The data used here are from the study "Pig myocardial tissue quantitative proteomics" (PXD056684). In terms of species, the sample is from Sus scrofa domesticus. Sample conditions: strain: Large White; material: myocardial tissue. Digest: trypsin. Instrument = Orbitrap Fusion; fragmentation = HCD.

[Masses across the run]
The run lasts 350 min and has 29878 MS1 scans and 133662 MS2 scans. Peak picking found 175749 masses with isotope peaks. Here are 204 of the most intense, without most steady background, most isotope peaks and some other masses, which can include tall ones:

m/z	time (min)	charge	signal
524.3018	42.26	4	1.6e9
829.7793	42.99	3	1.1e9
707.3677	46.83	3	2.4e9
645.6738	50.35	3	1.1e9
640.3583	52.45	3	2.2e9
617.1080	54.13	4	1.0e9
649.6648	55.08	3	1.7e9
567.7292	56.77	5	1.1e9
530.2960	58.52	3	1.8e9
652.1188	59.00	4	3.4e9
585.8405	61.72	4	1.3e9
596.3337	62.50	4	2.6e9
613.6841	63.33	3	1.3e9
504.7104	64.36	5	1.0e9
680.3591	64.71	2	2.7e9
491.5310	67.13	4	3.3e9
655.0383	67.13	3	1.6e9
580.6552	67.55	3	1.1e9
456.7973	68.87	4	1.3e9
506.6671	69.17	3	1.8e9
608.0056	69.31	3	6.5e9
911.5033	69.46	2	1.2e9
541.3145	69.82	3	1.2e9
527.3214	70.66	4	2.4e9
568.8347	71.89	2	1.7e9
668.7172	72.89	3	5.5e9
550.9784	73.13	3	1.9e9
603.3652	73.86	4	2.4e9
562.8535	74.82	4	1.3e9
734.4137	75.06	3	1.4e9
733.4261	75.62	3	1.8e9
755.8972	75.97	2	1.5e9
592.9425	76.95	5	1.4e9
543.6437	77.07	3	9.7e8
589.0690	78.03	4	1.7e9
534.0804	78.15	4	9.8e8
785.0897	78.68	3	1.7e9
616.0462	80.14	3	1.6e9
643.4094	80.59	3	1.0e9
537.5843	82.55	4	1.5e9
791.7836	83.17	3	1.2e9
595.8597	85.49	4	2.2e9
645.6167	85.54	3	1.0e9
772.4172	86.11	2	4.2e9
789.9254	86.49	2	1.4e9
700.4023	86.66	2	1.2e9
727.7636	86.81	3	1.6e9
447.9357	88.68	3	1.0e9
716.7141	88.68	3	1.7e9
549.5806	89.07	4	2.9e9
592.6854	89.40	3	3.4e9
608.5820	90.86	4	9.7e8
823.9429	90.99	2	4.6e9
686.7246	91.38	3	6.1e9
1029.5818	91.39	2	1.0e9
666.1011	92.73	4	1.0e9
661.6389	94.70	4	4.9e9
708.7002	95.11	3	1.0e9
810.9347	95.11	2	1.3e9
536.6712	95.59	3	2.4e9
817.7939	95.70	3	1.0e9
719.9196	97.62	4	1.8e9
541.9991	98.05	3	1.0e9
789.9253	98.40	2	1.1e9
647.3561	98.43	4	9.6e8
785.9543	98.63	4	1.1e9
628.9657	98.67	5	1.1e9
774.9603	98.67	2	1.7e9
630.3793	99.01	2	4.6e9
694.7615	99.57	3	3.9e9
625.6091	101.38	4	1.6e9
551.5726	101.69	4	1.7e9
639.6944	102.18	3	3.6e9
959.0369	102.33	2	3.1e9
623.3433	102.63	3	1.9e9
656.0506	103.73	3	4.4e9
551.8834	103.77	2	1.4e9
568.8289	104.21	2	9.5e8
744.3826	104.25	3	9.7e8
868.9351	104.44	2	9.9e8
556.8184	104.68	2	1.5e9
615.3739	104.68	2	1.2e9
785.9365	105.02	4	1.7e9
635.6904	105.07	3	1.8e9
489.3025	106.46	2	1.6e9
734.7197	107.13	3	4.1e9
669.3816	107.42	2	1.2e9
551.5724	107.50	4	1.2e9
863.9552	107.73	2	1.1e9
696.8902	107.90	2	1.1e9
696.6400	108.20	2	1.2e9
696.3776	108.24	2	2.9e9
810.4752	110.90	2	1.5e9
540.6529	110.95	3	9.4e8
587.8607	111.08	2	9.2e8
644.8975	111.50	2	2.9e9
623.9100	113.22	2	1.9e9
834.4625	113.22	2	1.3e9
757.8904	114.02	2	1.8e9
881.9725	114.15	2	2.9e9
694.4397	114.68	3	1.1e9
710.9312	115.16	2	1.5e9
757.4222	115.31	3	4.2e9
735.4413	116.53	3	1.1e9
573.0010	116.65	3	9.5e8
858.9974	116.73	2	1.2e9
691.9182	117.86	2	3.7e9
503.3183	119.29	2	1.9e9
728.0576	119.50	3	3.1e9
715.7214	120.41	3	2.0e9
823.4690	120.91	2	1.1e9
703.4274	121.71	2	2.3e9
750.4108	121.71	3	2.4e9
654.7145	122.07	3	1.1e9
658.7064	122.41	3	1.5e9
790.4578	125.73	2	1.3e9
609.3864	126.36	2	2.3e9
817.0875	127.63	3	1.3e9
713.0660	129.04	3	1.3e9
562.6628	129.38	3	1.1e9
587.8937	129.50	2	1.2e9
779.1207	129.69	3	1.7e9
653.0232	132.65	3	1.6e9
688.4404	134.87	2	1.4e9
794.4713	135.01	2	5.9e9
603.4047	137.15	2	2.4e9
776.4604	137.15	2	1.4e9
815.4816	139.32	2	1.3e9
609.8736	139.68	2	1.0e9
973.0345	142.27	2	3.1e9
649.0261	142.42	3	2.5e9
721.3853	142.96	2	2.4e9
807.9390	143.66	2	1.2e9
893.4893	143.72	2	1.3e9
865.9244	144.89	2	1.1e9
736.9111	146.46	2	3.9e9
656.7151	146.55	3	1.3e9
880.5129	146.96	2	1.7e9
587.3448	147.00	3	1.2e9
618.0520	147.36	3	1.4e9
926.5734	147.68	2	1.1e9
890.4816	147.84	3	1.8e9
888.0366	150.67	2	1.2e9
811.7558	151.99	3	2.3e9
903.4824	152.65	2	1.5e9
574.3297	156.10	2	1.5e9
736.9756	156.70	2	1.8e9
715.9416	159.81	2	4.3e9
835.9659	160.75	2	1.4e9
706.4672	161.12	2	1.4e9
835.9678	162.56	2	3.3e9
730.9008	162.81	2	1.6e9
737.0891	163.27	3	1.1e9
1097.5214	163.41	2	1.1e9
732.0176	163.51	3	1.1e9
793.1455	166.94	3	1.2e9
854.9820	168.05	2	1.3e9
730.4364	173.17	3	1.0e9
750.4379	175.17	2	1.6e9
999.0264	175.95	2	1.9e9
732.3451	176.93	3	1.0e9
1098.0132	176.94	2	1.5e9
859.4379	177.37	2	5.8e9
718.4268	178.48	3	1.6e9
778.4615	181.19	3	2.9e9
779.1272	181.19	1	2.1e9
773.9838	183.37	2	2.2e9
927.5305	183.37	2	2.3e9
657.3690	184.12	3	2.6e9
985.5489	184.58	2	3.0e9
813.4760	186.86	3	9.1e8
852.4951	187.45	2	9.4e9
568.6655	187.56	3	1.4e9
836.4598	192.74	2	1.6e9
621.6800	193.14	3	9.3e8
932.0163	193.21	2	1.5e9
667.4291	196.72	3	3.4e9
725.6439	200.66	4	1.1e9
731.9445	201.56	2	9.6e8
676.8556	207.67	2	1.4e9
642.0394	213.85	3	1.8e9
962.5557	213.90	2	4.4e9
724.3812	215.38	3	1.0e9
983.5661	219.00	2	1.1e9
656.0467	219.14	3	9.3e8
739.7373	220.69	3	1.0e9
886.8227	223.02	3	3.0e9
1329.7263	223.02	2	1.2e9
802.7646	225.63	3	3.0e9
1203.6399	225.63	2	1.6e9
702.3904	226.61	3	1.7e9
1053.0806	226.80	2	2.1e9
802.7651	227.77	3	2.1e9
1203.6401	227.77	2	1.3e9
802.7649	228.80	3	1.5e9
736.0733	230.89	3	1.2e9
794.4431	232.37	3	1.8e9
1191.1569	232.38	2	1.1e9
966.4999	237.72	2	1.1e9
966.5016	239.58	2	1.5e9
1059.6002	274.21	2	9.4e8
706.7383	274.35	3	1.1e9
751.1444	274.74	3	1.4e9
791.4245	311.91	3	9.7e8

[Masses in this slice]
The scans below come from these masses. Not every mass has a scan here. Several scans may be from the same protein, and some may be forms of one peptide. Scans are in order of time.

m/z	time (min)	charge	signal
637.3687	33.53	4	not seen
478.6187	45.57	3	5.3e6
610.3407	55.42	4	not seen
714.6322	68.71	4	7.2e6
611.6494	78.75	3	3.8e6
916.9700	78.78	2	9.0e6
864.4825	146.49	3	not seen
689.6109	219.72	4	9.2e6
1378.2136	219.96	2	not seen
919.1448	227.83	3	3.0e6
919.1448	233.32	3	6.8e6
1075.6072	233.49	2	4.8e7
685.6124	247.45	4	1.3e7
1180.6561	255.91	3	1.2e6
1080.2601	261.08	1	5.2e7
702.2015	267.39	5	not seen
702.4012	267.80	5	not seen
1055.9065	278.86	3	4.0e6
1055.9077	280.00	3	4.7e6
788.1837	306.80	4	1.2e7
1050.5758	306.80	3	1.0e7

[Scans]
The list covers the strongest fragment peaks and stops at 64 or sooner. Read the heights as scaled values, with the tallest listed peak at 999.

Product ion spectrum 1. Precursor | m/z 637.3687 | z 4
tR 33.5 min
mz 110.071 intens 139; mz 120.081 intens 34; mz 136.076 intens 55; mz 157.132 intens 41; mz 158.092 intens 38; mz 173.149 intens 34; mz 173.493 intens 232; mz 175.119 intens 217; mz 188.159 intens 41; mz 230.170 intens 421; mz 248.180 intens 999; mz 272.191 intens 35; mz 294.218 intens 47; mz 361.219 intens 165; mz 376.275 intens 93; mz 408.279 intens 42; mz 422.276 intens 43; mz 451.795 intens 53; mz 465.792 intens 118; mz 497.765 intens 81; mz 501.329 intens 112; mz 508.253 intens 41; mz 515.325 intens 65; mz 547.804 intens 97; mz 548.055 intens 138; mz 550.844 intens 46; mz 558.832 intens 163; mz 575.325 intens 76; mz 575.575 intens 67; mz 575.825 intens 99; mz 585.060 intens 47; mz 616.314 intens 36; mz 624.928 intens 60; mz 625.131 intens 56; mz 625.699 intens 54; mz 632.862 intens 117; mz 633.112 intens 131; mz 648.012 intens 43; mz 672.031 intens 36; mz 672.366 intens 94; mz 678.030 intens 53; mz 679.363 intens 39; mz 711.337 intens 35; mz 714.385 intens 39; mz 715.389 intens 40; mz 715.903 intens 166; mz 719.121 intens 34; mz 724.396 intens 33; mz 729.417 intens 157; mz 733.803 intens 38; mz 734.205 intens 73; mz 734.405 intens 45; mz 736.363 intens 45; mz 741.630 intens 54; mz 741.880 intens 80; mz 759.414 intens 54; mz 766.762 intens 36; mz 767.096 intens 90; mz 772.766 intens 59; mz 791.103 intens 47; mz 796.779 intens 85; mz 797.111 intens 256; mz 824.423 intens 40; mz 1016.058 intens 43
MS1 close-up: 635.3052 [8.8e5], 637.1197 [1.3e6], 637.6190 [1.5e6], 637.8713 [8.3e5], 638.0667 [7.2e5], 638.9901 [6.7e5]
Candidates, best first:
- (+229.16)-K(+229.16)QQSVAGSADSK(+229.16)PVDVSR: very high
Annotation: y1 +R at 175.119, y3 +VS at 361.219, y6 +PVD at 672.366, y8 2+ +SK(+229.16) at 558.832, b1 2+ +(+229.16)-K(+229.16) at 294.218, b3 2+ +QQ at 422.276, b4 2+ +S at 465.792, b5 2+ +V at 515.325, b6 2+ +A at 550.844, b10 2+ at 715.903, b11 2+ +S at 759.414, b12 3+ +K(+229.16) at 625.699, b15 3+ +PVD at 729.417, y1-NH3 at 158.092, precursor-H2O 4+ at 632.862, precursor-NH3 4+ at 633.112, cleaved tag at 230.170

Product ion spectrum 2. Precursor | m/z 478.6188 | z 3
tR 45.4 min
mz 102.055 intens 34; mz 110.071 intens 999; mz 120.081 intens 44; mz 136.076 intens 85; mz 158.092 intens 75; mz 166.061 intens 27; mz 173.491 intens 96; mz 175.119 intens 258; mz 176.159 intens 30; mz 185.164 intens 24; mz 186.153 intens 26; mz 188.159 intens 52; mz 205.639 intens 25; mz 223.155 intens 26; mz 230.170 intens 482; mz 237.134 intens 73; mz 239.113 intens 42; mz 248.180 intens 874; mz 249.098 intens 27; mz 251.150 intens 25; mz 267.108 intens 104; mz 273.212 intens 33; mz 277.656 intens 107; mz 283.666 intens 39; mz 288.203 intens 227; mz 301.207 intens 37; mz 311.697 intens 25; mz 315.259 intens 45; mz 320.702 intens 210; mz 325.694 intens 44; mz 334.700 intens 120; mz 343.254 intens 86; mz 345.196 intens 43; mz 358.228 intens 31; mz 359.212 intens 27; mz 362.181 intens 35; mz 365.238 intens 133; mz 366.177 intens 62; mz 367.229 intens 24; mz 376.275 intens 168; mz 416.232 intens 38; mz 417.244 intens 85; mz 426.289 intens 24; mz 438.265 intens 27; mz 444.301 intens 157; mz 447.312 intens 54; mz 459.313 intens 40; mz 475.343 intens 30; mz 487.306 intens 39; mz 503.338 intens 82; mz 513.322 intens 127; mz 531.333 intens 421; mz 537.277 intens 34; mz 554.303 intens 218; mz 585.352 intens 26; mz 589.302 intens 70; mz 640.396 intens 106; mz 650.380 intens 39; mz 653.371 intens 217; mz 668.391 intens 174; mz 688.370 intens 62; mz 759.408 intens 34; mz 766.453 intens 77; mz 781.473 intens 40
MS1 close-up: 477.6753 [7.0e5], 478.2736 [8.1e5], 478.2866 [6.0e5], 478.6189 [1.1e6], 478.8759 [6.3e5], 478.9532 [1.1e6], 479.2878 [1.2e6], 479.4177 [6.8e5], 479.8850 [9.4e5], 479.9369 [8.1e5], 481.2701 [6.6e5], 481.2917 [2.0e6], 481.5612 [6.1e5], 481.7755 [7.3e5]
Candidates, best first:
- (+229.16)-ITSHLVHELR: very high
Annotation: y1 +R at 175.119, y2 +L at 288.203, y3 +E at 417.244, y4 +H at 554.303, y4 2+ at 277.656, y5 +V at 653.371, y6 +L at 766.453, b1 +(+229.16)-I at 343.254, b2 +T at 444.301, b3 +S at 531.333, b4 +H at 668.391, b4 2+ at 334.700, b5 +L at 781.473, y1-NH3 at 158.092, y4-NH3 at 537.277, b2-H2O at 426.289, b3-H2O at 513.322, b4-H2O at 650.380, b4-H2O 2+ at 325.694, a1 at 315.259, a3 at 503.338, a4 at 640.396, HL-CO internal at 223.155, VH internal at 237.134, HE-CO internal at 239.113, HE-H2O internal at 249.098, HL internal at 251.150, HE internal at 267.108, VHE internal at 366.177, imm E at 102.055, imm H at 110.071, cleaved tag at 230.170

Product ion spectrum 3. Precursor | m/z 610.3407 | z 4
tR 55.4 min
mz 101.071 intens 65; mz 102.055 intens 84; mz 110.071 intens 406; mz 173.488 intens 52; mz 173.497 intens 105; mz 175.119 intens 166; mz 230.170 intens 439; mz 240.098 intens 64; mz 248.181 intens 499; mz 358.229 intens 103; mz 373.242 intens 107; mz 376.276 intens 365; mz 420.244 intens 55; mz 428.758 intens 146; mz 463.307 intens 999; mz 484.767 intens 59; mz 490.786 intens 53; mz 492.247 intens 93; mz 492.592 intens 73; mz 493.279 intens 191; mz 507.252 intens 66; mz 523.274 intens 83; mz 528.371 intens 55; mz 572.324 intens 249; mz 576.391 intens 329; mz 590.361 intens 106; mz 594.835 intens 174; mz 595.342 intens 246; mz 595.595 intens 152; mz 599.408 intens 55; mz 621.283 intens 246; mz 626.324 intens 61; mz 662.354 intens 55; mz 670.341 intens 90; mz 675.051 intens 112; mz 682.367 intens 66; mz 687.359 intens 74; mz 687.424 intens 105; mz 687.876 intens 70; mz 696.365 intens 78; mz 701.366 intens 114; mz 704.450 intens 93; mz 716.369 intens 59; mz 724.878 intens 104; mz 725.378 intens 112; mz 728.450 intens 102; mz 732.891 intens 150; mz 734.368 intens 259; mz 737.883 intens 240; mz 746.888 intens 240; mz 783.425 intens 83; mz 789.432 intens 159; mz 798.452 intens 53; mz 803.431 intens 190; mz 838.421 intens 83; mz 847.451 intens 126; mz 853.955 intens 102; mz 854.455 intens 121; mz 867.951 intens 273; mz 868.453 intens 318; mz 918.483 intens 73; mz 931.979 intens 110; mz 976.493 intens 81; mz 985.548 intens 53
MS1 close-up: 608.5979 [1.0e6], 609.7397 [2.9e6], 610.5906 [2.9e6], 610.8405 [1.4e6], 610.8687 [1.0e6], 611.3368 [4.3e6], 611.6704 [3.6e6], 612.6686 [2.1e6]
Candidates, best first:
- (+229.16)-QVDEHARPQTTLEQLSK(+229.16): very high
Annotation: y1 +K(+229.16) at 376.276, y2 +S at 463.307, y3 +L at 576.391, y4 +Q at 704.450, b1 +(+229.16)-Q at 358.229, b3 +VD at 572.324, b4 +E at 701.366, b5 +H at 838.421, b10 2+ at 696.365, b11 2+ +T at 746.888, b12 2+ +L at 803.431, b13 2+ +E at 867.951, b14 2+ +Q at 931.979, y4-NH3 at 687.424, b10-H2O 2+ at 687.359, b11-H2O 2+ at 737.883, PQTTLE internal at 670.341, imm Q at 101.071, imm E at 102.055, imm H at 110.071, cleaved tag at 230.170, b13 2+ iso1 at 868.453

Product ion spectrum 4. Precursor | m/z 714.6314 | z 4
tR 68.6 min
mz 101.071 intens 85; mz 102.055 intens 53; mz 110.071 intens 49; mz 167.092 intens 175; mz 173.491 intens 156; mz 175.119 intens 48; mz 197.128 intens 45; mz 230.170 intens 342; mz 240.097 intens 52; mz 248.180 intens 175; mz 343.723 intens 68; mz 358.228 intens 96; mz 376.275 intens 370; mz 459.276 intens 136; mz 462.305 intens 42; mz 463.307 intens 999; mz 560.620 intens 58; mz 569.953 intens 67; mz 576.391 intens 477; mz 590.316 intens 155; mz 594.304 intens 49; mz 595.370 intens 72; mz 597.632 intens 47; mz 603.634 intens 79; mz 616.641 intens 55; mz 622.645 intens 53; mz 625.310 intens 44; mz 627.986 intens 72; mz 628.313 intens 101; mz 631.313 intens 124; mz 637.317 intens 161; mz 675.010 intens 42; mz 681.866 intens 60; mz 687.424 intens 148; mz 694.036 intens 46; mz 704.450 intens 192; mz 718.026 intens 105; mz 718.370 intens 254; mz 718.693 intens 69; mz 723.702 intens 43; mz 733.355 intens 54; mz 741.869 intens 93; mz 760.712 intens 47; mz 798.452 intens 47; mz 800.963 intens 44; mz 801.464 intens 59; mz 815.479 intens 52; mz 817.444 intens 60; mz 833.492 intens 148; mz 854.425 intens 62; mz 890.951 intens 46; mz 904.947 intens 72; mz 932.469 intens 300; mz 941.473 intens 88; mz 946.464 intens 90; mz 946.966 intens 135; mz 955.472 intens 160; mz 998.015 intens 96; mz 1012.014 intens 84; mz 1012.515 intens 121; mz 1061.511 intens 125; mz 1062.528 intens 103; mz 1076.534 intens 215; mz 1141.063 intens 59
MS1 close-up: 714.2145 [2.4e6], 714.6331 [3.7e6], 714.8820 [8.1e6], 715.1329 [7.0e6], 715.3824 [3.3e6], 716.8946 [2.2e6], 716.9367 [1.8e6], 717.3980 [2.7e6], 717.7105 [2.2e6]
Against scan 3, this peptide measures about 417.16 Da heavier. Shared peaks include that scan's b1, y1, y2, y3 and y4. Moved by the same mass, divided by the ion's charge: scan 3's b10 2+ to 904.947 (b13 2+ here), b11 2+ to 955.472 (b14 2+ here), b12 2+ to 1012.014 (b15 2+ here), b13 2+ to 1076.534 (b16 2+ here).
Candidates, best first:
- (+229.16)-QTMQVDEH(+57.02)ARPQTTLEQLSK(+229.16): high
Annotation: y1 +K(+229.16) at 376.275, y2 +S at 463.307, y3 +L at 576.391, y4 +Q at 704.450, y5 +E at 833.492, y12 2+ at 800.963, b1 +(+229.16)-Q at 358.228, b2 +T at 459.276, b3 +M at 590.316, b4 +Q at 718.370, b5 +V at 817.444, b6 +D at 932.469, b7 +E at 1061.511, b10 2+ +H(+57.02)AR at 741.869, b12 2+ +PQ at 854.425, b12 3+ at 569.953, b13 2+ +T at 904.947, b13 3+ at 603.634, b14 2+ +T at 955.472, b14 3+ at 637.317, b15 2+ +L at 1012.014, b15 3+ at 675.010, b16 2+ +E at 1076.534, b16 3+ at 718.026, b17 3+ +Q at 760.712, y4-NH3 at 687.424, y4-H2O 2+ at 343.723, y5-H2O at 815.479, b10-NH3 2+ at 733.355, b14-H2O 2+ at 946.464, b14-NH3 2+ at 946.966, imm Q at 101.071, imm E at 102.055, imm H at 110.071, cleaved tag at 230.170, y12 2+ iso1 at 801.464, b15 2+ iso1 at 1012.515

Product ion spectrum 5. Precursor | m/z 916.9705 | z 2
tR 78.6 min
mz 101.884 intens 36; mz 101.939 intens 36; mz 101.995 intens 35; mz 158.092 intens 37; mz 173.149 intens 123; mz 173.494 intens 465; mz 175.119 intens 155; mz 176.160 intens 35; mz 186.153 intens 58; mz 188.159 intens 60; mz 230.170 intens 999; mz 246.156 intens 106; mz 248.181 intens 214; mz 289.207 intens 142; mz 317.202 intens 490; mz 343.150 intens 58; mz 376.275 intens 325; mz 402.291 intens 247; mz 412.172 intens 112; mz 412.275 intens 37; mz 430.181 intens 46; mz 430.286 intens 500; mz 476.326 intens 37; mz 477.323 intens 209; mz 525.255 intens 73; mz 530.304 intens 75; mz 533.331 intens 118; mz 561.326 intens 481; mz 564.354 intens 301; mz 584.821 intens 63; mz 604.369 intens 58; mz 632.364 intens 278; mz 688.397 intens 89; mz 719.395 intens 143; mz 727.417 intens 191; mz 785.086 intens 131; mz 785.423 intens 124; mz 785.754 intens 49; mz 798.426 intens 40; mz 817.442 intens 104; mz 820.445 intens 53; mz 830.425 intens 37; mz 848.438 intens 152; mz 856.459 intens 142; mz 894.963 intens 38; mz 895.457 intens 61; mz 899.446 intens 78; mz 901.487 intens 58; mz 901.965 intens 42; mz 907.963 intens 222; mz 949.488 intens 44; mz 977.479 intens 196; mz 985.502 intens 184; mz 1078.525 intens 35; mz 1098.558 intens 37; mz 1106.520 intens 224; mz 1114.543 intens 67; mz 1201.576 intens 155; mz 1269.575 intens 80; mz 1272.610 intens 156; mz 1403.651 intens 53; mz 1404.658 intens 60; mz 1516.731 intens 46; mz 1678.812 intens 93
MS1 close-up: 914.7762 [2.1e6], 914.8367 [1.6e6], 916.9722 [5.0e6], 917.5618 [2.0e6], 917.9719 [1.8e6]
Candidates, best first:
- (+229.16)-SLMASEEEYSTK(+229.16): very high
Annotation: y1 +K(+229.16) at 376.275, y2 +T at 477.323, y3 +S at 564.354, y4 +Y at 727.417, y5 +E at 856.459, y6 +E at 985.502, y7 +E at 1114.543, y8 +S at 1201.576, y9 +A at 1272.610, y10 +M at 1403.651, y11 +L at 1516.731, b1 +(+229.16)-S at 317.202, b2 +L at 430.286, b3 +M at 561.326, b4 +A at 632.364, b5 +S at 719.395, b6 +E at 848.438, b7 +E at 977.479, b8 +E at 1106.520, b9 +Y at 1269.575, b2-H2O at 412.275, b6-H2O at 830.425, a1 at 289.207, a2 at 402.291, a3 at 533.331, a4 at 604.369, a6 at 820.445, a7 at 949.488, a8 at 1078.525, precursor-H2O 2+ at 907.963, cleaved tag at 230.170, y10 iso1 at 1404.658

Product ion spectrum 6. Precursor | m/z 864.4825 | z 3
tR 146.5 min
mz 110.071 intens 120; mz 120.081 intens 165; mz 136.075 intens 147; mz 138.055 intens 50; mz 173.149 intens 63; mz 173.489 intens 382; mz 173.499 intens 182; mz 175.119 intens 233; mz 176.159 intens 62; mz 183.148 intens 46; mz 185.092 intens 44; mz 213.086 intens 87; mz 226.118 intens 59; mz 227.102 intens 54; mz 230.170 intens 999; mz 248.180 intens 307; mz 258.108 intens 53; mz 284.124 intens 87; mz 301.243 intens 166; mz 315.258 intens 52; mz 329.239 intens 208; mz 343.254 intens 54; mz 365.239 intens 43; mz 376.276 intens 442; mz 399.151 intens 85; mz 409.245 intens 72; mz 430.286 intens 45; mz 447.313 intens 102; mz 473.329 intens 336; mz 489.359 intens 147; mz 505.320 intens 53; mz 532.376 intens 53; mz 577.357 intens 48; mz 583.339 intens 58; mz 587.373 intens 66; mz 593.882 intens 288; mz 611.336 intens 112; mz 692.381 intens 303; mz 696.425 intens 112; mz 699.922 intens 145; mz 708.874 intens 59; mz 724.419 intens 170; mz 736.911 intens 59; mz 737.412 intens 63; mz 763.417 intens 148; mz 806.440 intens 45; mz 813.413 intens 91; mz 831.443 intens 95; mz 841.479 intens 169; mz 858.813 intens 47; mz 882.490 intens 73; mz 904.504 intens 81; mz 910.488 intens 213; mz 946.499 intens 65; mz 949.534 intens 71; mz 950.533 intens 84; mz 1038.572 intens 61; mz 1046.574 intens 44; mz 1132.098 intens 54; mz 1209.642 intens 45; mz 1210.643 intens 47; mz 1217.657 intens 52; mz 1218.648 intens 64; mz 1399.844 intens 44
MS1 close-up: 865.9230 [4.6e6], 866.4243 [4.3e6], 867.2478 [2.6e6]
Candidates, best first:
- (+229.16)-VTFDAFPGEPDK(+229.16)ELNPK(+229.16): very high
Annotation: y1 +K(+229.16) at 376.276, y2 +P at 473.329, y3 +N at 587.373, y6 2+ +K(+229.16)EL at 593.882, y8 2+ +PD at 699.922, y11 2+ +PGE at 841.479, y13 2+ +AF at 950.533, y16 2+ +TFD at 1132.098, b1 +(+229.16)-V at 329.239, b2 +T at 430.286, b3 +F at 577.357, b4 +D at 692.381, b5 +A at 763.417, b6 +F at 910.488, b13 2+ at 946.499, a1 at 301.243, a6 at 882.490, precursor-NH3 3+ at 858.813, PGE internal at 284.124, GEPD internal at 399.151, imm F at 120.081, cleaved tag at 230.170

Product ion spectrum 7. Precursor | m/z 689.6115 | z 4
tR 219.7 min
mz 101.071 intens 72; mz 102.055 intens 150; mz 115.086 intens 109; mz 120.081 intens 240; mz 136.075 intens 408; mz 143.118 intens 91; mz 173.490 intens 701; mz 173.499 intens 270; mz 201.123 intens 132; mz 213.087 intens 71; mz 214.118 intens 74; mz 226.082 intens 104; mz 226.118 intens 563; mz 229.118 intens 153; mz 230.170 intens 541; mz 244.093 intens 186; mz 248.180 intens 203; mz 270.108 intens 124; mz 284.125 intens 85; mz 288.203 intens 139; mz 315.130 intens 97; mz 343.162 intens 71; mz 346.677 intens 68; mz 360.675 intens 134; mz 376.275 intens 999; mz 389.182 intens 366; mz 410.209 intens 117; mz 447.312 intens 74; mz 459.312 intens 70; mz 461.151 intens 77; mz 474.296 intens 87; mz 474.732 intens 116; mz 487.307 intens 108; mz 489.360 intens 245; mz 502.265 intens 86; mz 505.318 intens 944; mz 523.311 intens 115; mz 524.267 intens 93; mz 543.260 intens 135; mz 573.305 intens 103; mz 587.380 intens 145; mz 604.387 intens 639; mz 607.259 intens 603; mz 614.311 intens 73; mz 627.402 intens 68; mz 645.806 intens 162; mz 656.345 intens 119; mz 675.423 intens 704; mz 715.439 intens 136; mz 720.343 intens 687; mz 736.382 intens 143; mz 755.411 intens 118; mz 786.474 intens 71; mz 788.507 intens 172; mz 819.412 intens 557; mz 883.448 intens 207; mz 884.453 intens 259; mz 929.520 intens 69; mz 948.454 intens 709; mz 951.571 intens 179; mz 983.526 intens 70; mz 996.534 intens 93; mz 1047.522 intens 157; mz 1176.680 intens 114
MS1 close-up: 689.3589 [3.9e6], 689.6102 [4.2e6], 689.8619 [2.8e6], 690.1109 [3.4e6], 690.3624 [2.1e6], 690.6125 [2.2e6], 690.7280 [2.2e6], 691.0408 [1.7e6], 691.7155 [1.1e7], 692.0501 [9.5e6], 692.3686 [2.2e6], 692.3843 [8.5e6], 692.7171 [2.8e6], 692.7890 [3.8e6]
Candidates, best first:
- (+229.16)-DM(+15.99)DLVEVNEAFAPQYLAVEK(+229.16): very high
Annotation: y1 +K(+229.16) at 376.275, y2 +E at 505.318, y3 +V at 604.387, y4 +A at 675.423, y5 +L at 788.507, y6 +Y at 951.571, y8 +PQ at 1176.680, b3 +(+229.16)-DM(+15.99)D at 607.259, b4 +L at 720.343, b5 +V at 819.412, b6 +E at 948.454, b7 +V at 1047.522, y2-H2O at 487.307, b3-CH4SO at 543.260, b4-CH4SO at 656.345, b5-CH4SO at 755.411, b6-CH4SO at 884.453, b7-CH4SO at 983.526, DL-CO internal at 201.123, VN internal at 214.118, NE-H2O internal at 226.082, PQ internal at 226.118, DL internal at 229.118, NE internal at 244.093, NEA internal at 315.130, EVN internal at 343.162, PQY internal at 389.182, PQYL internal at 502.265, PQYLA internal at 573.305, imm Q at 101.071, imm E at 102.055, imm F at 120.081, imm Y at 136.075, cleaved tag at 230.170

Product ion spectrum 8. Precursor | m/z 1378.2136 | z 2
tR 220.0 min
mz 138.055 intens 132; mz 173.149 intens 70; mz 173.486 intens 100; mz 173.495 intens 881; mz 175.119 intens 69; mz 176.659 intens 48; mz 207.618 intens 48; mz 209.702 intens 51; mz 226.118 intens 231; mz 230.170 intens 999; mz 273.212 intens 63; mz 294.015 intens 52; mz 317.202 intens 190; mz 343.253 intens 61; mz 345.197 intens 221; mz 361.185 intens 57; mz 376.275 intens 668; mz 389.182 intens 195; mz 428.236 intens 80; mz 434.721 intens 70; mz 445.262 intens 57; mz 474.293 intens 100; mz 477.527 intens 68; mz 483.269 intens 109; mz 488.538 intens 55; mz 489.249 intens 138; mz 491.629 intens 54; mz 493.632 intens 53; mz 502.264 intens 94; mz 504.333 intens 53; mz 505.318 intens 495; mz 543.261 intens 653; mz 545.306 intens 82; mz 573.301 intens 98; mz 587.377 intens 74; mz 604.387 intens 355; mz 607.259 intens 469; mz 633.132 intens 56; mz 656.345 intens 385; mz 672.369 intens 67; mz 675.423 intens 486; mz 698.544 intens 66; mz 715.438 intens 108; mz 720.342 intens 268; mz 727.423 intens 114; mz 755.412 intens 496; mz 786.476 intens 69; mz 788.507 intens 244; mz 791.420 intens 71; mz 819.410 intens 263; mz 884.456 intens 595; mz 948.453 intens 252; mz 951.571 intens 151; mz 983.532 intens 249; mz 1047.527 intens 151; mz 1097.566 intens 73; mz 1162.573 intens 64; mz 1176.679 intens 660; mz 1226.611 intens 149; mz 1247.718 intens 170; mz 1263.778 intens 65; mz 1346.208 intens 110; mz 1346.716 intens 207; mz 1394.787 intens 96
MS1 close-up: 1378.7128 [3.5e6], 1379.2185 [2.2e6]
Same neutral mass as scan 7, in a different charge state and at about the same time. Recurring here: that scan's b7, y1, y2, y3, y4, y5, y6 and y8.
Candidates, best first:
- (+229.16)-DM(+15.99)DLVEVNEAFAPQYLAVEK(+229.16): very high
Annotation: y1 +K(+229.16) at 376.275, y2 +E at 505.318, y3 +V at 604.387, y4 +A at 675.423, y5 +L at 788.507, y6 +Y at 951.571, y8 +PQ at 1176.679, y9 +A at 1247.718, y10 +F at 1394.787, b1 +(+229.16)-D at 345.197, b3 +M(+15.99)D at 607.259, b4 +L at 720.342, b5 +V at 819.410, b6 +E at 948.453, b7 +V at 1047.527, b2-CH4SO at 428.236, b3-CH4SO at 543.261, b4-CH4SO at 656.345, b5-CH4SO at 755.412, b6-CH4SO at 884.456, b8-CH4SO at 1097.566, b9-CH4SO at 1226.611, a1 at 317.202, a5 at 791.420, precursor-CH4SO 2+ at 1346.208, PQY internal at 389.182, PQYL internal at 502.264, PQYLA internal at 573.301, PQYLAV internal at 672.369, cleaved tag at 230.170, precursor-CH4SO 2+ iso1 at 1346.716

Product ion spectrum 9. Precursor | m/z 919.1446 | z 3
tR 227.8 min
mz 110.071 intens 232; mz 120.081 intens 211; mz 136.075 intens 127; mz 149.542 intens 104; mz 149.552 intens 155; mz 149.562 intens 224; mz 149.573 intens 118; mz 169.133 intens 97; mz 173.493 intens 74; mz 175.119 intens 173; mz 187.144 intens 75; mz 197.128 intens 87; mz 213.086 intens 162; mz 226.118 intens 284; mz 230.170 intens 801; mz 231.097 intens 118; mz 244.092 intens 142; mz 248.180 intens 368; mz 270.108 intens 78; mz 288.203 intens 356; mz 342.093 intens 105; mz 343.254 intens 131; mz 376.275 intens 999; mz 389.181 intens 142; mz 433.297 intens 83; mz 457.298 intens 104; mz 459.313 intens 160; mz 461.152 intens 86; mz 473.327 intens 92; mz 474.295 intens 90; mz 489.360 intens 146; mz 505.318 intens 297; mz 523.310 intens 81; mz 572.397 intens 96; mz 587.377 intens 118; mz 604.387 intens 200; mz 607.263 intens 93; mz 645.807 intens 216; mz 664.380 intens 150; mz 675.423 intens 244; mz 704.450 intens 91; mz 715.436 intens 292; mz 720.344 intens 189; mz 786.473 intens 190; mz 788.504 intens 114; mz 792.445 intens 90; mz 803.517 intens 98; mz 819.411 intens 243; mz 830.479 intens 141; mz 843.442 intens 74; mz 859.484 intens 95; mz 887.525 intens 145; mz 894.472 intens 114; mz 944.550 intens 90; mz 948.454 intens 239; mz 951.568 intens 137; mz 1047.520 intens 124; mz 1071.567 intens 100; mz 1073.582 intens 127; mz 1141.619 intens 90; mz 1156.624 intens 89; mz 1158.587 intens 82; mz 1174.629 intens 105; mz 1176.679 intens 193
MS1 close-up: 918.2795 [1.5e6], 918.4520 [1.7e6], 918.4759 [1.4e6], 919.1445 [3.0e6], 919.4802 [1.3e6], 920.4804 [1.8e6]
Same neutral mass as scan 8, at another charge, but 8 min later. Shared peaks include that scan's b7, y1, y2, y3, y4, y5, y6 and y8.
Candidates, best first:
- (+229.16)-DM(+15.99)DLVEVNEAFAPQYLAVEK(+229.16): very high
Annotation: y1 +K(+229.16) at 376.275, y2 +E at 505.318, y3 +V at 604.387, y4 +A at 675.423, y5 +L at 788.504, y6 +Y at 951.568, y8 +PQ at 1176.679, b3 +(+229.16)-DM(+15.99)D at 607.263, b4 +L at 720.344, b5 +V at 819.411, b6 +E at 948.454, b7 +V at 1047.520, PQY internal at 389.181, imm F at 120.081, imm Y at 136.075, cleaved tag at 230.170

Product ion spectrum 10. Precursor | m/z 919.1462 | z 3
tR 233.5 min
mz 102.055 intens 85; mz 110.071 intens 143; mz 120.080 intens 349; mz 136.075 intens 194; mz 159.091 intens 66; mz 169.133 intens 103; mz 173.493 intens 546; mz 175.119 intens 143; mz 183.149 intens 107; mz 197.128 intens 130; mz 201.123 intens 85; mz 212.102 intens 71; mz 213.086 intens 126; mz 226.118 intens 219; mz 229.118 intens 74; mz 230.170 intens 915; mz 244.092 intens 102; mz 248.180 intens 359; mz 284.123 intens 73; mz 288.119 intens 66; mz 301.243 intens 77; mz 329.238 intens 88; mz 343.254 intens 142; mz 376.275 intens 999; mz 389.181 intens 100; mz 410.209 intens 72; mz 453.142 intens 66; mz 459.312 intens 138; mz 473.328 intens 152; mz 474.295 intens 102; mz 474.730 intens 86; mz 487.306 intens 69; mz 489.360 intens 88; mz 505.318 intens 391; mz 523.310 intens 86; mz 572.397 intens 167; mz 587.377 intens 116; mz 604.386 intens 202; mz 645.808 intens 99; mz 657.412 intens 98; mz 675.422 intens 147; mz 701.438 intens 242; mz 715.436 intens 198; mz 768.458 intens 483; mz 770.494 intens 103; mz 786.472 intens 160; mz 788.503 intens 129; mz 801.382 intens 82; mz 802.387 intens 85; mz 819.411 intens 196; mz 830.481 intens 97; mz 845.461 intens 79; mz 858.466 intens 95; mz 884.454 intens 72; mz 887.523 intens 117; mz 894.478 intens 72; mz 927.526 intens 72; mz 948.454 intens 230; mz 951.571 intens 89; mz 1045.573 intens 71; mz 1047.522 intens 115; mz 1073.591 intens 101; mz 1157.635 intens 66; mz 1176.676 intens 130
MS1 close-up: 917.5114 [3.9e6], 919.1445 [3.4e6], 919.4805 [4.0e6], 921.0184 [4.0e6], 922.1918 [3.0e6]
The same neutral mass as scan 7, at another charge, but 14 min later. The peaks in common include scan 7's b7, y1, y2, y3, y4, y5, y6 and y8.
Candidates, best first:
- (+229.16)-DM(+15.99)DLVEVNEAFAPQYLAVEK(+229.16): very high
Annotation: y1 +K(+229.16) at 376.275, y2 +E at 505.318, y3 +V at 604.386, y4 +A at 675.422, y5 +L at 788.503, y6 +Y at 951.571, y8 +PQ at 1176.676, b5 at 819.411, b6 +E at 948.454, b7 +V at 1047.522, y2-H2O at 487.306, y4-H2O at 657.412, y5-H2O at 770.494, b6-CH4SO at 884.454, PQY internal at 389.181, imm E at 102.055, imm F at 120.080, imm Y at 136.075, cleaved tag at 230.170

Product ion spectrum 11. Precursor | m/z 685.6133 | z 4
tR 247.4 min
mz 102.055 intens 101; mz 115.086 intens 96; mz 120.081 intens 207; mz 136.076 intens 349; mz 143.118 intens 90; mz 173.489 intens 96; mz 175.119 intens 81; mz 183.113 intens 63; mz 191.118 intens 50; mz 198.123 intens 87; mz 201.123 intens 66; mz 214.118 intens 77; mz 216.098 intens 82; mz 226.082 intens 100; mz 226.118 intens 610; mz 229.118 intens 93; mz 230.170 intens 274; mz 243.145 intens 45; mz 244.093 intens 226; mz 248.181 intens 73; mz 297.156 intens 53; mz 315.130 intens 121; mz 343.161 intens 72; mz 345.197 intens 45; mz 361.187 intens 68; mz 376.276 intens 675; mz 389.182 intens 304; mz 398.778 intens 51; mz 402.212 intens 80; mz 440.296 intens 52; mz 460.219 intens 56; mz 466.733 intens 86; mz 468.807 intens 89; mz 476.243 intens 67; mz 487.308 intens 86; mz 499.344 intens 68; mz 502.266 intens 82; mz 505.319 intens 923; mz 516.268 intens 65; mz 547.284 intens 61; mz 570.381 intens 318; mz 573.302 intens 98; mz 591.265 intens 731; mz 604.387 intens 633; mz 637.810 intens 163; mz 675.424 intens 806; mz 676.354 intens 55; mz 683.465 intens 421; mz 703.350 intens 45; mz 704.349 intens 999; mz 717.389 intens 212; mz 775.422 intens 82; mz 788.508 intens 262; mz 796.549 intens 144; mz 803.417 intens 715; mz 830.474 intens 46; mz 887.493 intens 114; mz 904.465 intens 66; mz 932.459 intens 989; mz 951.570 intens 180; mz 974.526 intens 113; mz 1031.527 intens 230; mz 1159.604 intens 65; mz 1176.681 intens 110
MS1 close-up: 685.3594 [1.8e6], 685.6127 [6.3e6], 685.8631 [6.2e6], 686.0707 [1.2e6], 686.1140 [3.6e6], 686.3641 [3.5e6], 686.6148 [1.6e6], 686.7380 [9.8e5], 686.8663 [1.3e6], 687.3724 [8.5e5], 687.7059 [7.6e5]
Compared with scan 9, this peptide measures about 15.99 Da lighter. Shared peaks include that scan's y1, y2, y3, y4, y5, y6 and y8. Moved by the same mass: that scan's b3 to 591.265, b4 to 704.349, b5 to 803.417, b6 to 932.459, b7 to 1031.527.
Candidates, best first:
- (+229.16)-DMDLVEVNEAFAPQYLAVEK(+229.16): very high
Annotation: y1 +K(+229.16) at 376.276, y2 +E at 505.319, y3 +V at 604.387, y4 +A at 675.424, y5 +L at 788.508, y6 +Y at 951.570, y8 +PQ at 1176.681, b1 +(+229.16)-D at 345.197, b3 +MD at 591.265, b4 +L at 704.349, b5 +V at 803.417, b6 +E at 932.459, b7 +V at 1031.527, y2-H2O at 487.308, a4 at 676.354, a5 at 775.422, a6 at 904.465, PQ-CO internal at 198.123, DL-CO internal at 201.123, VN internal at 214.118, NE-CO internal at 216.098, NE-H2O internal at 226.082, PQ internal at 226.118, DL internal at 229.118, NE internal at 244.093, APQ internal at 297.156, NEA internal at 315.130, EVN internal at 343.161, PQY internal at 389.182, APQY internal at 460.219, PQYL internal at 502.266, PQYLA internal at 573.302, imm E at 102.055, imm F at 120.081, imm Y at 136.076, cleaved tag at 230.170

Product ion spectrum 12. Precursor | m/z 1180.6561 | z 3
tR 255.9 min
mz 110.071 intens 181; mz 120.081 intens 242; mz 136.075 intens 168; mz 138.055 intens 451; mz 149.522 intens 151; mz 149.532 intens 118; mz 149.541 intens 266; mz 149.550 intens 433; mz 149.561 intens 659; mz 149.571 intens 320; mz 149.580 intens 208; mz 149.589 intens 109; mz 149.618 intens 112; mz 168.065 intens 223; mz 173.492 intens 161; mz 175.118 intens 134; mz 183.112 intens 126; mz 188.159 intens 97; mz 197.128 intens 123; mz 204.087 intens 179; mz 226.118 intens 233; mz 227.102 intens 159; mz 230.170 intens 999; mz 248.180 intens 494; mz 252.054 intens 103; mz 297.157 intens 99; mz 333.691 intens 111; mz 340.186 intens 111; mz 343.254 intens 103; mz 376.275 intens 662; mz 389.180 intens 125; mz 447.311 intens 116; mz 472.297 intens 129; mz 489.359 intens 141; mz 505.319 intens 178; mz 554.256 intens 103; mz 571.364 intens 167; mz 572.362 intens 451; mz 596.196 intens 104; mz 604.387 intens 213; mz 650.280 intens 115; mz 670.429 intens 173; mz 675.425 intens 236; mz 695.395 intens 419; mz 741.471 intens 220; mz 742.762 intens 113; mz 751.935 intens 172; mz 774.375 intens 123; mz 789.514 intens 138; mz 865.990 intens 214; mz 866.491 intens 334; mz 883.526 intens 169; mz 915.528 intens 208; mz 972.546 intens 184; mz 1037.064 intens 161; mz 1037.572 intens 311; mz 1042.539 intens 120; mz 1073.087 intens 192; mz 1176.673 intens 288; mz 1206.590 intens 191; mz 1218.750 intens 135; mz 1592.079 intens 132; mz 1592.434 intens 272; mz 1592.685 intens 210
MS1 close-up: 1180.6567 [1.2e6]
Candidates, best first:
- (+229.16)-AGLSLK(+229.16)DMDLVEVNEAFAPQYLAVEK(+229.16) picked at isotope +2: high
Annotation: y1 +K(+229.16) at 376.275, y2 +E at 505.319, y3 +V at 604.387, y4 +A at 675.425, y8 at 1176.673, b7 2+ at 572.362, b9 2+ +MD at 695.395, b10 2+ +L at 751.935, b12 2+ +VE at 865.990, b13 2+ +V at 915.528, b14 2+ +N at 972.546, b15 2+ +E at 1037.064, APQ internal at 297.157, PQY internal at 389.180, imm F at 120.081, imm Y at 136.075, cleaved tag at 230.170, b12 2+ iso1 at 866.491, b15 2+ iso1 at 1037.572

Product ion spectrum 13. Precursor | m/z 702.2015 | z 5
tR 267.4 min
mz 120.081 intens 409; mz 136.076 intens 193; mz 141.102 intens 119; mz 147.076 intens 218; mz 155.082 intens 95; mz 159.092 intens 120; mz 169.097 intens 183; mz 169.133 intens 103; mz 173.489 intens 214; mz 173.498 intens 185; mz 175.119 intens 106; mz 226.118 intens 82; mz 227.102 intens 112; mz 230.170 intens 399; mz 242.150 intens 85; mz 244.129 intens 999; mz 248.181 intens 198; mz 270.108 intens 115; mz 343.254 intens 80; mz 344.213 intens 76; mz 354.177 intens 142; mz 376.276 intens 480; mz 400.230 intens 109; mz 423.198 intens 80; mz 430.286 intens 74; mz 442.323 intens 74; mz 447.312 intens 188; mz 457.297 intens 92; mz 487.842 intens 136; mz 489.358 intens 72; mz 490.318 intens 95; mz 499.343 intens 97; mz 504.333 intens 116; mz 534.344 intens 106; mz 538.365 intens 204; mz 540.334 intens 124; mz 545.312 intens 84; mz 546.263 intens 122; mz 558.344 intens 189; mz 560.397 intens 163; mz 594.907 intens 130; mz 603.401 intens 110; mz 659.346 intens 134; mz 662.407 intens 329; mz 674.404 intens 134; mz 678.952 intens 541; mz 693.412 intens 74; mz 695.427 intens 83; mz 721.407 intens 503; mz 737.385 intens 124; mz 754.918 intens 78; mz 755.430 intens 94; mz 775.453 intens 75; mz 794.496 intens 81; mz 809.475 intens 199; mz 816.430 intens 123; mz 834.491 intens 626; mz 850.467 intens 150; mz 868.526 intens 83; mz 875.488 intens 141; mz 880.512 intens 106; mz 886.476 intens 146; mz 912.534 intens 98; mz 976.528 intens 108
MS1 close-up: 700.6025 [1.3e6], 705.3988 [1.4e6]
Candidates, best first:
- (+229.16)-IVGYFASGC(+57.02)DPSIMGIGPVPAITGALK(+229.16)K(+229.16): high
Annotation: y1 +K(+229.16) at 376.276, y5 2+ at 487.842, y6 2+ +T at 538.365, y7 2+ +I at 594.907, y9 2+ +PA at 678.952, b1 +(+229.16)-I at 343.254, b2 +V at 442.323, b3 +G at 499.343, b4 +Y at 662.407, b5 +F at 809.475, b6 +A at 880.512, GAL internal at 242.150, imm F at 120.081, imm Y at 136.076, cleaved tag at 230.170

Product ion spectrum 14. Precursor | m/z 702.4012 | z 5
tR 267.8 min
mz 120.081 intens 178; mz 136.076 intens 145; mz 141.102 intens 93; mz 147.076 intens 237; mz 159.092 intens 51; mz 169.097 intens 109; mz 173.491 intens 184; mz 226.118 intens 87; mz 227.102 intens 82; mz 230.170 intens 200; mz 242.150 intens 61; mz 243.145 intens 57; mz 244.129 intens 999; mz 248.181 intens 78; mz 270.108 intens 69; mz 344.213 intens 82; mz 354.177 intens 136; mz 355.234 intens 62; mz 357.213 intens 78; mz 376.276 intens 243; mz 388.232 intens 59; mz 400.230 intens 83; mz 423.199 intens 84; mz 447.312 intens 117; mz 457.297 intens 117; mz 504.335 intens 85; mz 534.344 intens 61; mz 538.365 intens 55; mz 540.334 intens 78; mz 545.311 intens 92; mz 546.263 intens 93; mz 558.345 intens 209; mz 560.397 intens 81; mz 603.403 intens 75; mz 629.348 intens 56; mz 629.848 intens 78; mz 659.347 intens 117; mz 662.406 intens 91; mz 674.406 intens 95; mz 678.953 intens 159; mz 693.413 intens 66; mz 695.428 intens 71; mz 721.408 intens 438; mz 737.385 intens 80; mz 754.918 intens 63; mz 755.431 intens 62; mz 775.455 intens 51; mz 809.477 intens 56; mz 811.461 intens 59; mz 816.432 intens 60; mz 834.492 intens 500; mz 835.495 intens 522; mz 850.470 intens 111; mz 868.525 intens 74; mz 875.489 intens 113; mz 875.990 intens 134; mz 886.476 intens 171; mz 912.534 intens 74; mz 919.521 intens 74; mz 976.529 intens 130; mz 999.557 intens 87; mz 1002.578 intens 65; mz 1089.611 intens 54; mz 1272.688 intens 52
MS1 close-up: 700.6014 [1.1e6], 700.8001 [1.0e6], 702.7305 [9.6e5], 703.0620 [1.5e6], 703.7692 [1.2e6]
Candidates, best first:
- (+229.16)-IVGYFASGC(+57.02)DPSIMGIGPVPAITGALK(+229.16)K(+229.16) picked at isotope +1: low
Annotation: y1 +K(+229.16) at 376.276, y6 2+ at 538.365, y9 2+ +PAI at 678.953, b4 at 662.406, b5 +F at 809.477, imm F at 120.081, imm Y at 136.076, cleaved tag at 230.170

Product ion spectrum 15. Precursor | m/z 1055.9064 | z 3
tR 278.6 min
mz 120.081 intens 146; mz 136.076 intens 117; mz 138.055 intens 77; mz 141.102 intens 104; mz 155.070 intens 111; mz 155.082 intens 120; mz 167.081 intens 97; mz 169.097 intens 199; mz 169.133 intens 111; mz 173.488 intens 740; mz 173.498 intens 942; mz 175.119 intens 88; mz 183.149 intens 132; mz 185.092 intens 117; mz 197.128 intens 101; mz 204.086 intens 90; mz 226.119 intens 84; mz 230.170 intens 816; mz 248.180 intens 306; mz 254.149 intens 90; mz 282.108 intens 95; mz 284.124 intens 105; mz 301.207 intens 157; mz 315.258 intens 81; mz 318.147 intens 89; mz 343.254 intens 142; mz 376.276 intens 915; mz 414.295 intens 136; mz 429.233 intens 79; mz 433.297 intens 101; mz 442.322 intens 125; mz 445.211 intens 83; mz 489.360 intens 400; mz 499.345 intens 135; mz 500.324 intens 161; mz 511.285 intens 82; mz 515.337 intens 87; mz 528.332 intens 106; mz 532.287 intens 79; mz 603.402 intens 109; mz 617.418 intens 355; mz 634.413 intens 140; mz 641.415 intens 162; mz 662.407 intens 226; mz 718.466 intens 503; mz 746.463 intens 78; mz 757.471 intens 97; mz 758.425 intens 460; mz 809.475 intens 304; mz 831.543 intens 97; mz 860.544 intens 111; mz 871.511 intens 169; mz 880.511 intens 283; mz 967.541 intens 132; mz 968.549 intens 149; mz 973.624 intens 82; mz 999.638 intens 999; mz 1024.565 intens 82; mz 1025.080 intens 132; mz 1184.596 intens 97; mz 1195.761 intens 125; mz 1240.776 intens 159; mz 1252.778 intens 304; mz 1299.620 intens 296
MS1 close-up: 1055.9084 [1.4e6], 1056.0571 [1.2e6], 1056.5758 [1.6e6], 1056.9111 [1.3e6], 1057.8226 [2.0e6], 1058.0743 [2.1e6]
Relative to scan 13, this peptide measures about 341.27 Da lighter. The peaks in common include that scan's b1, b2, b3, b4, b5, b6 and y1.
Candidates, best first:
- (+229.16)-IVGYFASGC(+57.02)DPSIM(+15.99)GIGPVPAITGALK(+229.16): very high
Annotation: y1 +K(+229.16) at 376.276, y2 +L at 489.360, y4 +GA at 617.418, y5 +T at 718.466, y6 +I at 831.543, y8 +PA at 999.638, y8 2+ at 500.324, y10 +PV at 1195.761, y11 +G at 1252.778, b1 +(+229.16)-I at 343.254, b2 +V at 442.322, b3 +G at 499.345, b4 +Y at 662.407, b5 +F at 809.475, b6 +A at 880.511, b7 +S at 967.541, b8 +G at 1024.565, b9 +C(+57.02) at 1184.596, b10 +D at 1299.620, a1 at 315.258, a4 at 634.413, PA-CO internal at 141.102, GP internal at 155.082, PS-H2O internal at 167.081, PA internal at 169.097, PV-CO internal at 169.133, PS internal at 185.092, PV internal at 197.128, GPV internal at 254.149, IM(+15.99)G internal at 318.147, PSIM(+15.99) internal at 445.211, PAITGA internal at 511.285, imm F at 120.081, imm Y at 136.076, cleaved tag at 230.170, b7 iso1 at 968.549
Probable second peptide in the scan: (+229.16)-AITQDLPGLLGSLGLGK(+229.16) [z=2] - y2 at 433.297, b3 at 515.337, y4 at 603.402, b5 at 758.425, y7 at 860.544, b6 at 871.511, y8 at 973.624, y11 at 1240.776

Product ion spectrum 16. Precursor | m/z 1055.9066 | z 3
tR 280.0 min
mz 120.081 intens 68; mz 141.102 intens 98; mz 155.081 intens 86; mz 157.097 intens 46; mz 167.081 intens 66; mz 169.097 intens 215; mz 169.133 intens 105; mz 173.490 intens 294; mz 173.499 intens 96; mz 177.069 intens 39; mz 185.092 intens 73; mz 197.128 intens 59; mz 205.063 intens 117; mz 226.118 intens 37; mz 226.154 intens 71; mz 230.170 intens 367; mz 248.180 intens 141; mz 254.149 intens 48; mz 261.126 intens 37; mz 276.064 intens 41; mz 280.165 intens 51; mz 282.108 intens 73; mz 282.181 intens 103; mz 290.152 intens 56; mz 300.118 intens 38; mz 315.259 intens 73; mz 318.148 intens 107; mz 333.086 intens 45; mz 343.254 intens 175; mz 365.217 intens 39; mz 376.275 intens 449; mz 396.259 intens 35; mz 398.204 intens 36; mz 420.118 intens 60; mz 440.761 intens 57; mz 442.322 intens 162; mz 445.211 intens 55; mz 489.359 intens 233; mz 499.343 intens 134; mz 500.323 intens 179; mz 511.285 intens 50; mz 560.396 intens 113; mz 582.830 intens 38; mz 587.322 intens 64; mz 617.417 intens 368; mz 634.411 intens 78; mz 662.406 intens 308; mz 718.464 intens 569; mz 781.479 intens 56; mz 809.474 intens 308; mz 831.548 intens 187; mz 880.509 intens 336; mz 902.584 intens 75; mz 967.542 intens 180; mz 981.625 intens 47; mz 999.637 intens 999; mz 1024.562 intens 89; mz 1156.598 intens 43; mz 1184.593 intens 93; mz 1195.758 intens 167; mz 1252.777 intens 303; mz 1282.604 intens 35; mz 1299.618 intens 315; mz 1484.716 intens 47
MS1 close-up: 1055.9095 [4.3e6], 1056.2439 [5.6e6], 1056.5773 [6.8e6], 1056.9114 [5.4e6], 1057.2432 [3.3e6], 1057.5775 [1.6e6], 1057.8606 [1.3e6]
The same precursor as scan 15. Shared peaks include that scan's y2, y4, y5, y6, y8, y8 2+, y10 and y11.
Candidates, best first:
- (+229.16)-IVGYFASGC(+57.02)DPSIM(+15.99)GIGPVPAITGALK(+229.16): very high
Annotation: y1 +K(+229.16) at 376.275, y2 +L at 489.359, y3 +A at 560.396, y4 +G at 617.417, y5 +T at 718.464, y6 +I at 831.548, y7 +A at 902.584, y8 +P at 999.637, y8 2+ at 500.323, y10 +PV at 1195.758, y11 +G at 1252.777, b1 +(+229.16)-I at 343.254, b2 +V at 442.322, b3 +G at 499.343, b4 +Y at 662.406, b5 +F at 809.474, b6 +A at 880.509, b7 +S at 967.542, b8 +G at 1024.562, b9 +C(+57.02) at 1184.593, b10 +D at 1299.618, y8-H2O at 981.625, a1 at 315.259, a4 at 634.411, a5 at 781.479, a9 at 1156.598, PA-CO internal at 141.102, GP internal at 155.081, VG internal at 157.097, PS-H2O internal at 167.081, PA internal at 169.097, PV-CO internal at 169.133, M(+15.99)G-CO internal at 177.069, PS internal at 185.092, PV internal at 197.128, M(+15.99)G internal at 205.063, GPV internal at 254.149, IM(+15.99) internal at 261.126, C(+57.02)D internal at 276.064, DPS-H2O internal at 282.108, PAI internal at 282.181, DPS internal at 300.118, IM(+15.99)G internal at 318.148, GC(+57.02)D internal at 333.086, PVPA internal at 365.217, SGC(+57.02)D internal at 420.118, PSIM(+15.99) internal at 445.211, PAITGA internal at 511.285, imm F at 120.081, cleaved tag at 230.170

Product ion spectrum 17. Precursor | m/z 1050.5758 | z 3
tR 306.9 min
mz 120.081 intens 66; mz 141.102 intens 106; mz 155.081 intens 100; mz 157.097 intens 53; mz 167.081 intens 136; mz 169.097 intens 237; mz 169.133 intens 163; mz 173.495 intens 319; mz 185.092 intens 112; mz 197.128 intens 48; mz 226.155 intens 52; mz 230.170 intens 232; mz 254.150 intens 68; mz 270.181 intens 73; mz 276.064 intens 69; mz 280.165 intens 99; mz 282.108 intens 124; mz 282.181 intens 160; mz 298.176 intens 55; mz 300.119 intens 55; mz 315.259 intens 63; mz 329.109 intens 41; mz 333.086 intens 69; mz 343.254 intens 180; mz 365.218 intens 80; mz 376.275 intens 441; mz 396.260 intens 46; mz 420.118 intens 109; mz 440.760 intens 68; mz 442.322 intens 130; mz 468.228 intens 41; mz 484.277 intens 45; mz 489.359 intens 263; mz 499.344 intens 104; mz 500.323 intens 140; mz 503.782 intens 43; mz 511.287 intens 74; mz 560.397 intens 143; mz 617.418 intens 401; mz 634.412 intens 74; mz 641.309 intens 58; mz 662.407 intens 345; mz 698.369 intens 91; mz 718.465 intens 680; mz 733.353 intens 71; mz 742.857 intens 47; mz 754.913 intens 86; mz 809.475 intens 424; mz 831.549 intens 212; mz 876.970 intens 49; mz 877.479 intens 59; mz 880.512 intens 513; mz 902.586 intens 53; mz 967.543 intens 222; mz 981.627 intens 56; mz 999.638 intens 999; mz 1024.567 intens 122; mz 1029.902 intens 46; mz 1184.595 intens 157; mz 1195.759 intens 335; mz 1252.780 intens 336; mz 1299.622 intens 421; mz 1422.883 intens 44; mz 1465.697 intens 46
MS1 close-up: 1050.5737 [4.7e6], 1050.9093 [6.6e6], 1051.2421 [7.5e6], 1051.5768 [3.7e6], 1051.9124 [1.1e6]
Against scan 15, this peptide measures about 15.99 Da lighter. Shared peaks include that scan's y2, y4, y5, y6, y8, y8 2+, y10 and y11.
Candidates, best first:
- (+229.16)-IVGYFASGC(+57.02)DPSIMGIGPVPAITGALK(+229.16): very high
Annotation: y1 +K(+229.16) at 376.275, y2 +L at 489.359, y3 +A at 560.397, y4 +G at 617.418, y5 +T at 718.465, y6 +I at 831.549, y7 +A at 902.586, y8 +P at 999.638, y8 2+ at 500.323, y10 +PV at 1195.759, y11 +G at 1252.780, y13 +GI at 1422.883, b1 +(+229.16)-I at 343.254, b2 +V at 442.322, b3 +G at 499.344, b4 +Y at 662.407, b5 +F at 809.475, b6 +A at 880.512, b7 +S at 967.543, b8 +G at 1024.567, b9 +C(+57.02) at 1184.595, b10 +D at 1299.622, y8-H2O at 981.627, b12-H2O at 1465.697, a1 at 315.259, a4 at 634.412, PA-CO internal at 141.102, GP internal at 155.081, VG internal at 157.097, PS-H2O internal at 167.081, PA internal at 169.097, PV-CO internal at 169.133, PS internal at 185.092, PV internal at 197.128, GPV internal at 254.150, C(+57.02)D internal at 276.064, PSI-H2O internal at 280.165, DPS-H2O internal at 282.108, PAI internal at 282.181, PSI internal at 298.176, DPS internal at 300.119, GC(+57.02)D internal at 333.086, PVPA internal at 365.218, SGC(+57.02)D internal at 420.118, PAITGA internal at 511.287, imm F at 120.081, cleaved tag at 230.170

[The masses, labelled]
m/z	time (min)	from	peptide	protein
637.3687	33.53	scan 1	(+229.16)-K(+229.16)QQSVAGSADSK(+229.16)PVDVSR	AIMP1
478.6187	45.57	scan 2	(+229.16)-ITSHLVHELR	ACAA2
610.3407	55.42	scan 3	(+229.16)-QVDEHARPQTTLEQLSK(+229.16)	ACAA2
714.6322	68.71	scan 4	(+229.16)-QTMQVDEH(+57.02)ARPQTTLEQLSK(+229.16)	ACAA2
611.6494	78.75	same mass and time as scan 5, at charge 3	(+229.16)-SLMASEEEYSTK(+229.16)	TPM2
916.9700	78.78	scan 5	(+229.16)-SLMASEEEYSTK(+229.16)	TPM2
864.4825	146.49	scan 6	(+229.16)-VTFDAFPGEPDK(+229.16)ELNPK(+229.16)	AIMP1
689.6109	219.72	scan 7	(+229.16)-DM(+15.99)DLVEVNEAFAPQYLAVEK(+229.16)	ACAA2
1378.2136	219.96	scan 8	(+229.16)-DM(+15.99)DLVEVNEAFAPQYLAVEK(+229.16)	ACAA2
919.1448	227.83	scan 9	(+229.16)-DM(+15.99)DLVEVNEAFAPQYLAVEK(+229.16)	ACAA2
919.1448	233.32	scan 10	(+229.16)-DM(+15.99)DLVEVNEAFAPQYLAVEK(+229.16)	ACAA2
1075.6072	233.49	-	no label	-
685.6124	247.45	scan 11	(+229.16)-DMDLVEVNEAFAPQYLAVEK(+229.16)	ACAA2
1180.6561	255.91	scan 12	(+229.16)-AGLSLK(+229.16)DMDLVEVNEAFAPQYLAVEK(+229.16) picked at isotope +2	ACAA2
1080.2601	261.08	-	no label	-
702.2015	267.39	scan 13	(+229.16)-IVGYFASGC(+57.02)DPSIMGIGPVPAITGALK(+229.16)K(+229.16)	ACAA2
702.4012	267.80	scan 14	(+229.16)-IVGYFASGC(+57.02)DPSIMGIGPVPAITGALK(+229.16)K(+229.16) picked at isotope +1 (uncertain)	ACAA2, if the peptide is right
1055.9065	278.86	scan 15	(+229.16)-IVGYFASGC(+57.02)DPSIM(+15.99)GIGPVPAITGALK(+229.16)	ACAA2
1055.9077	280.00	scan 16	(+229.16)-IVGYFASGC(+57.02)DPSIM(+15.99)GIGPVPAITGALK(+229.16)	ACAA2
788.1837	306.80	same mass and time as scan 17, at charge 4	(+229.16)-IVGYFASGC(+57.02)DPSIMGIGPVPAITGALK(+229.16)	ACAA2
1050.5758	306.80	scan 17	(+229.16)-IVGYFASGC(+57.02)DPSIMGIGPVPAITGALK(+229.16)	ACAA2

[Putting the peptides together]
- Scans 1 and 6: 2 peptides of Aminoacyl tRNA synthetase complex interacting multifunctional protein 1 (AIMP1, A0A8D0S2R8). These scans cover residues 136-153 and 250-266 of its 343 residues.
- Scans 2, 3, 4, 7, 8, 9, 10, 11, 12, 13, 15, 16 and 17: 7 peptides of Acetyl-CoA acyltransferase 2 (ACAA2, A0A8D0NUH5). These scans cover residues 215-234, 279-332 and 361-370 of its 398 residues. Scan 14 may belong here too.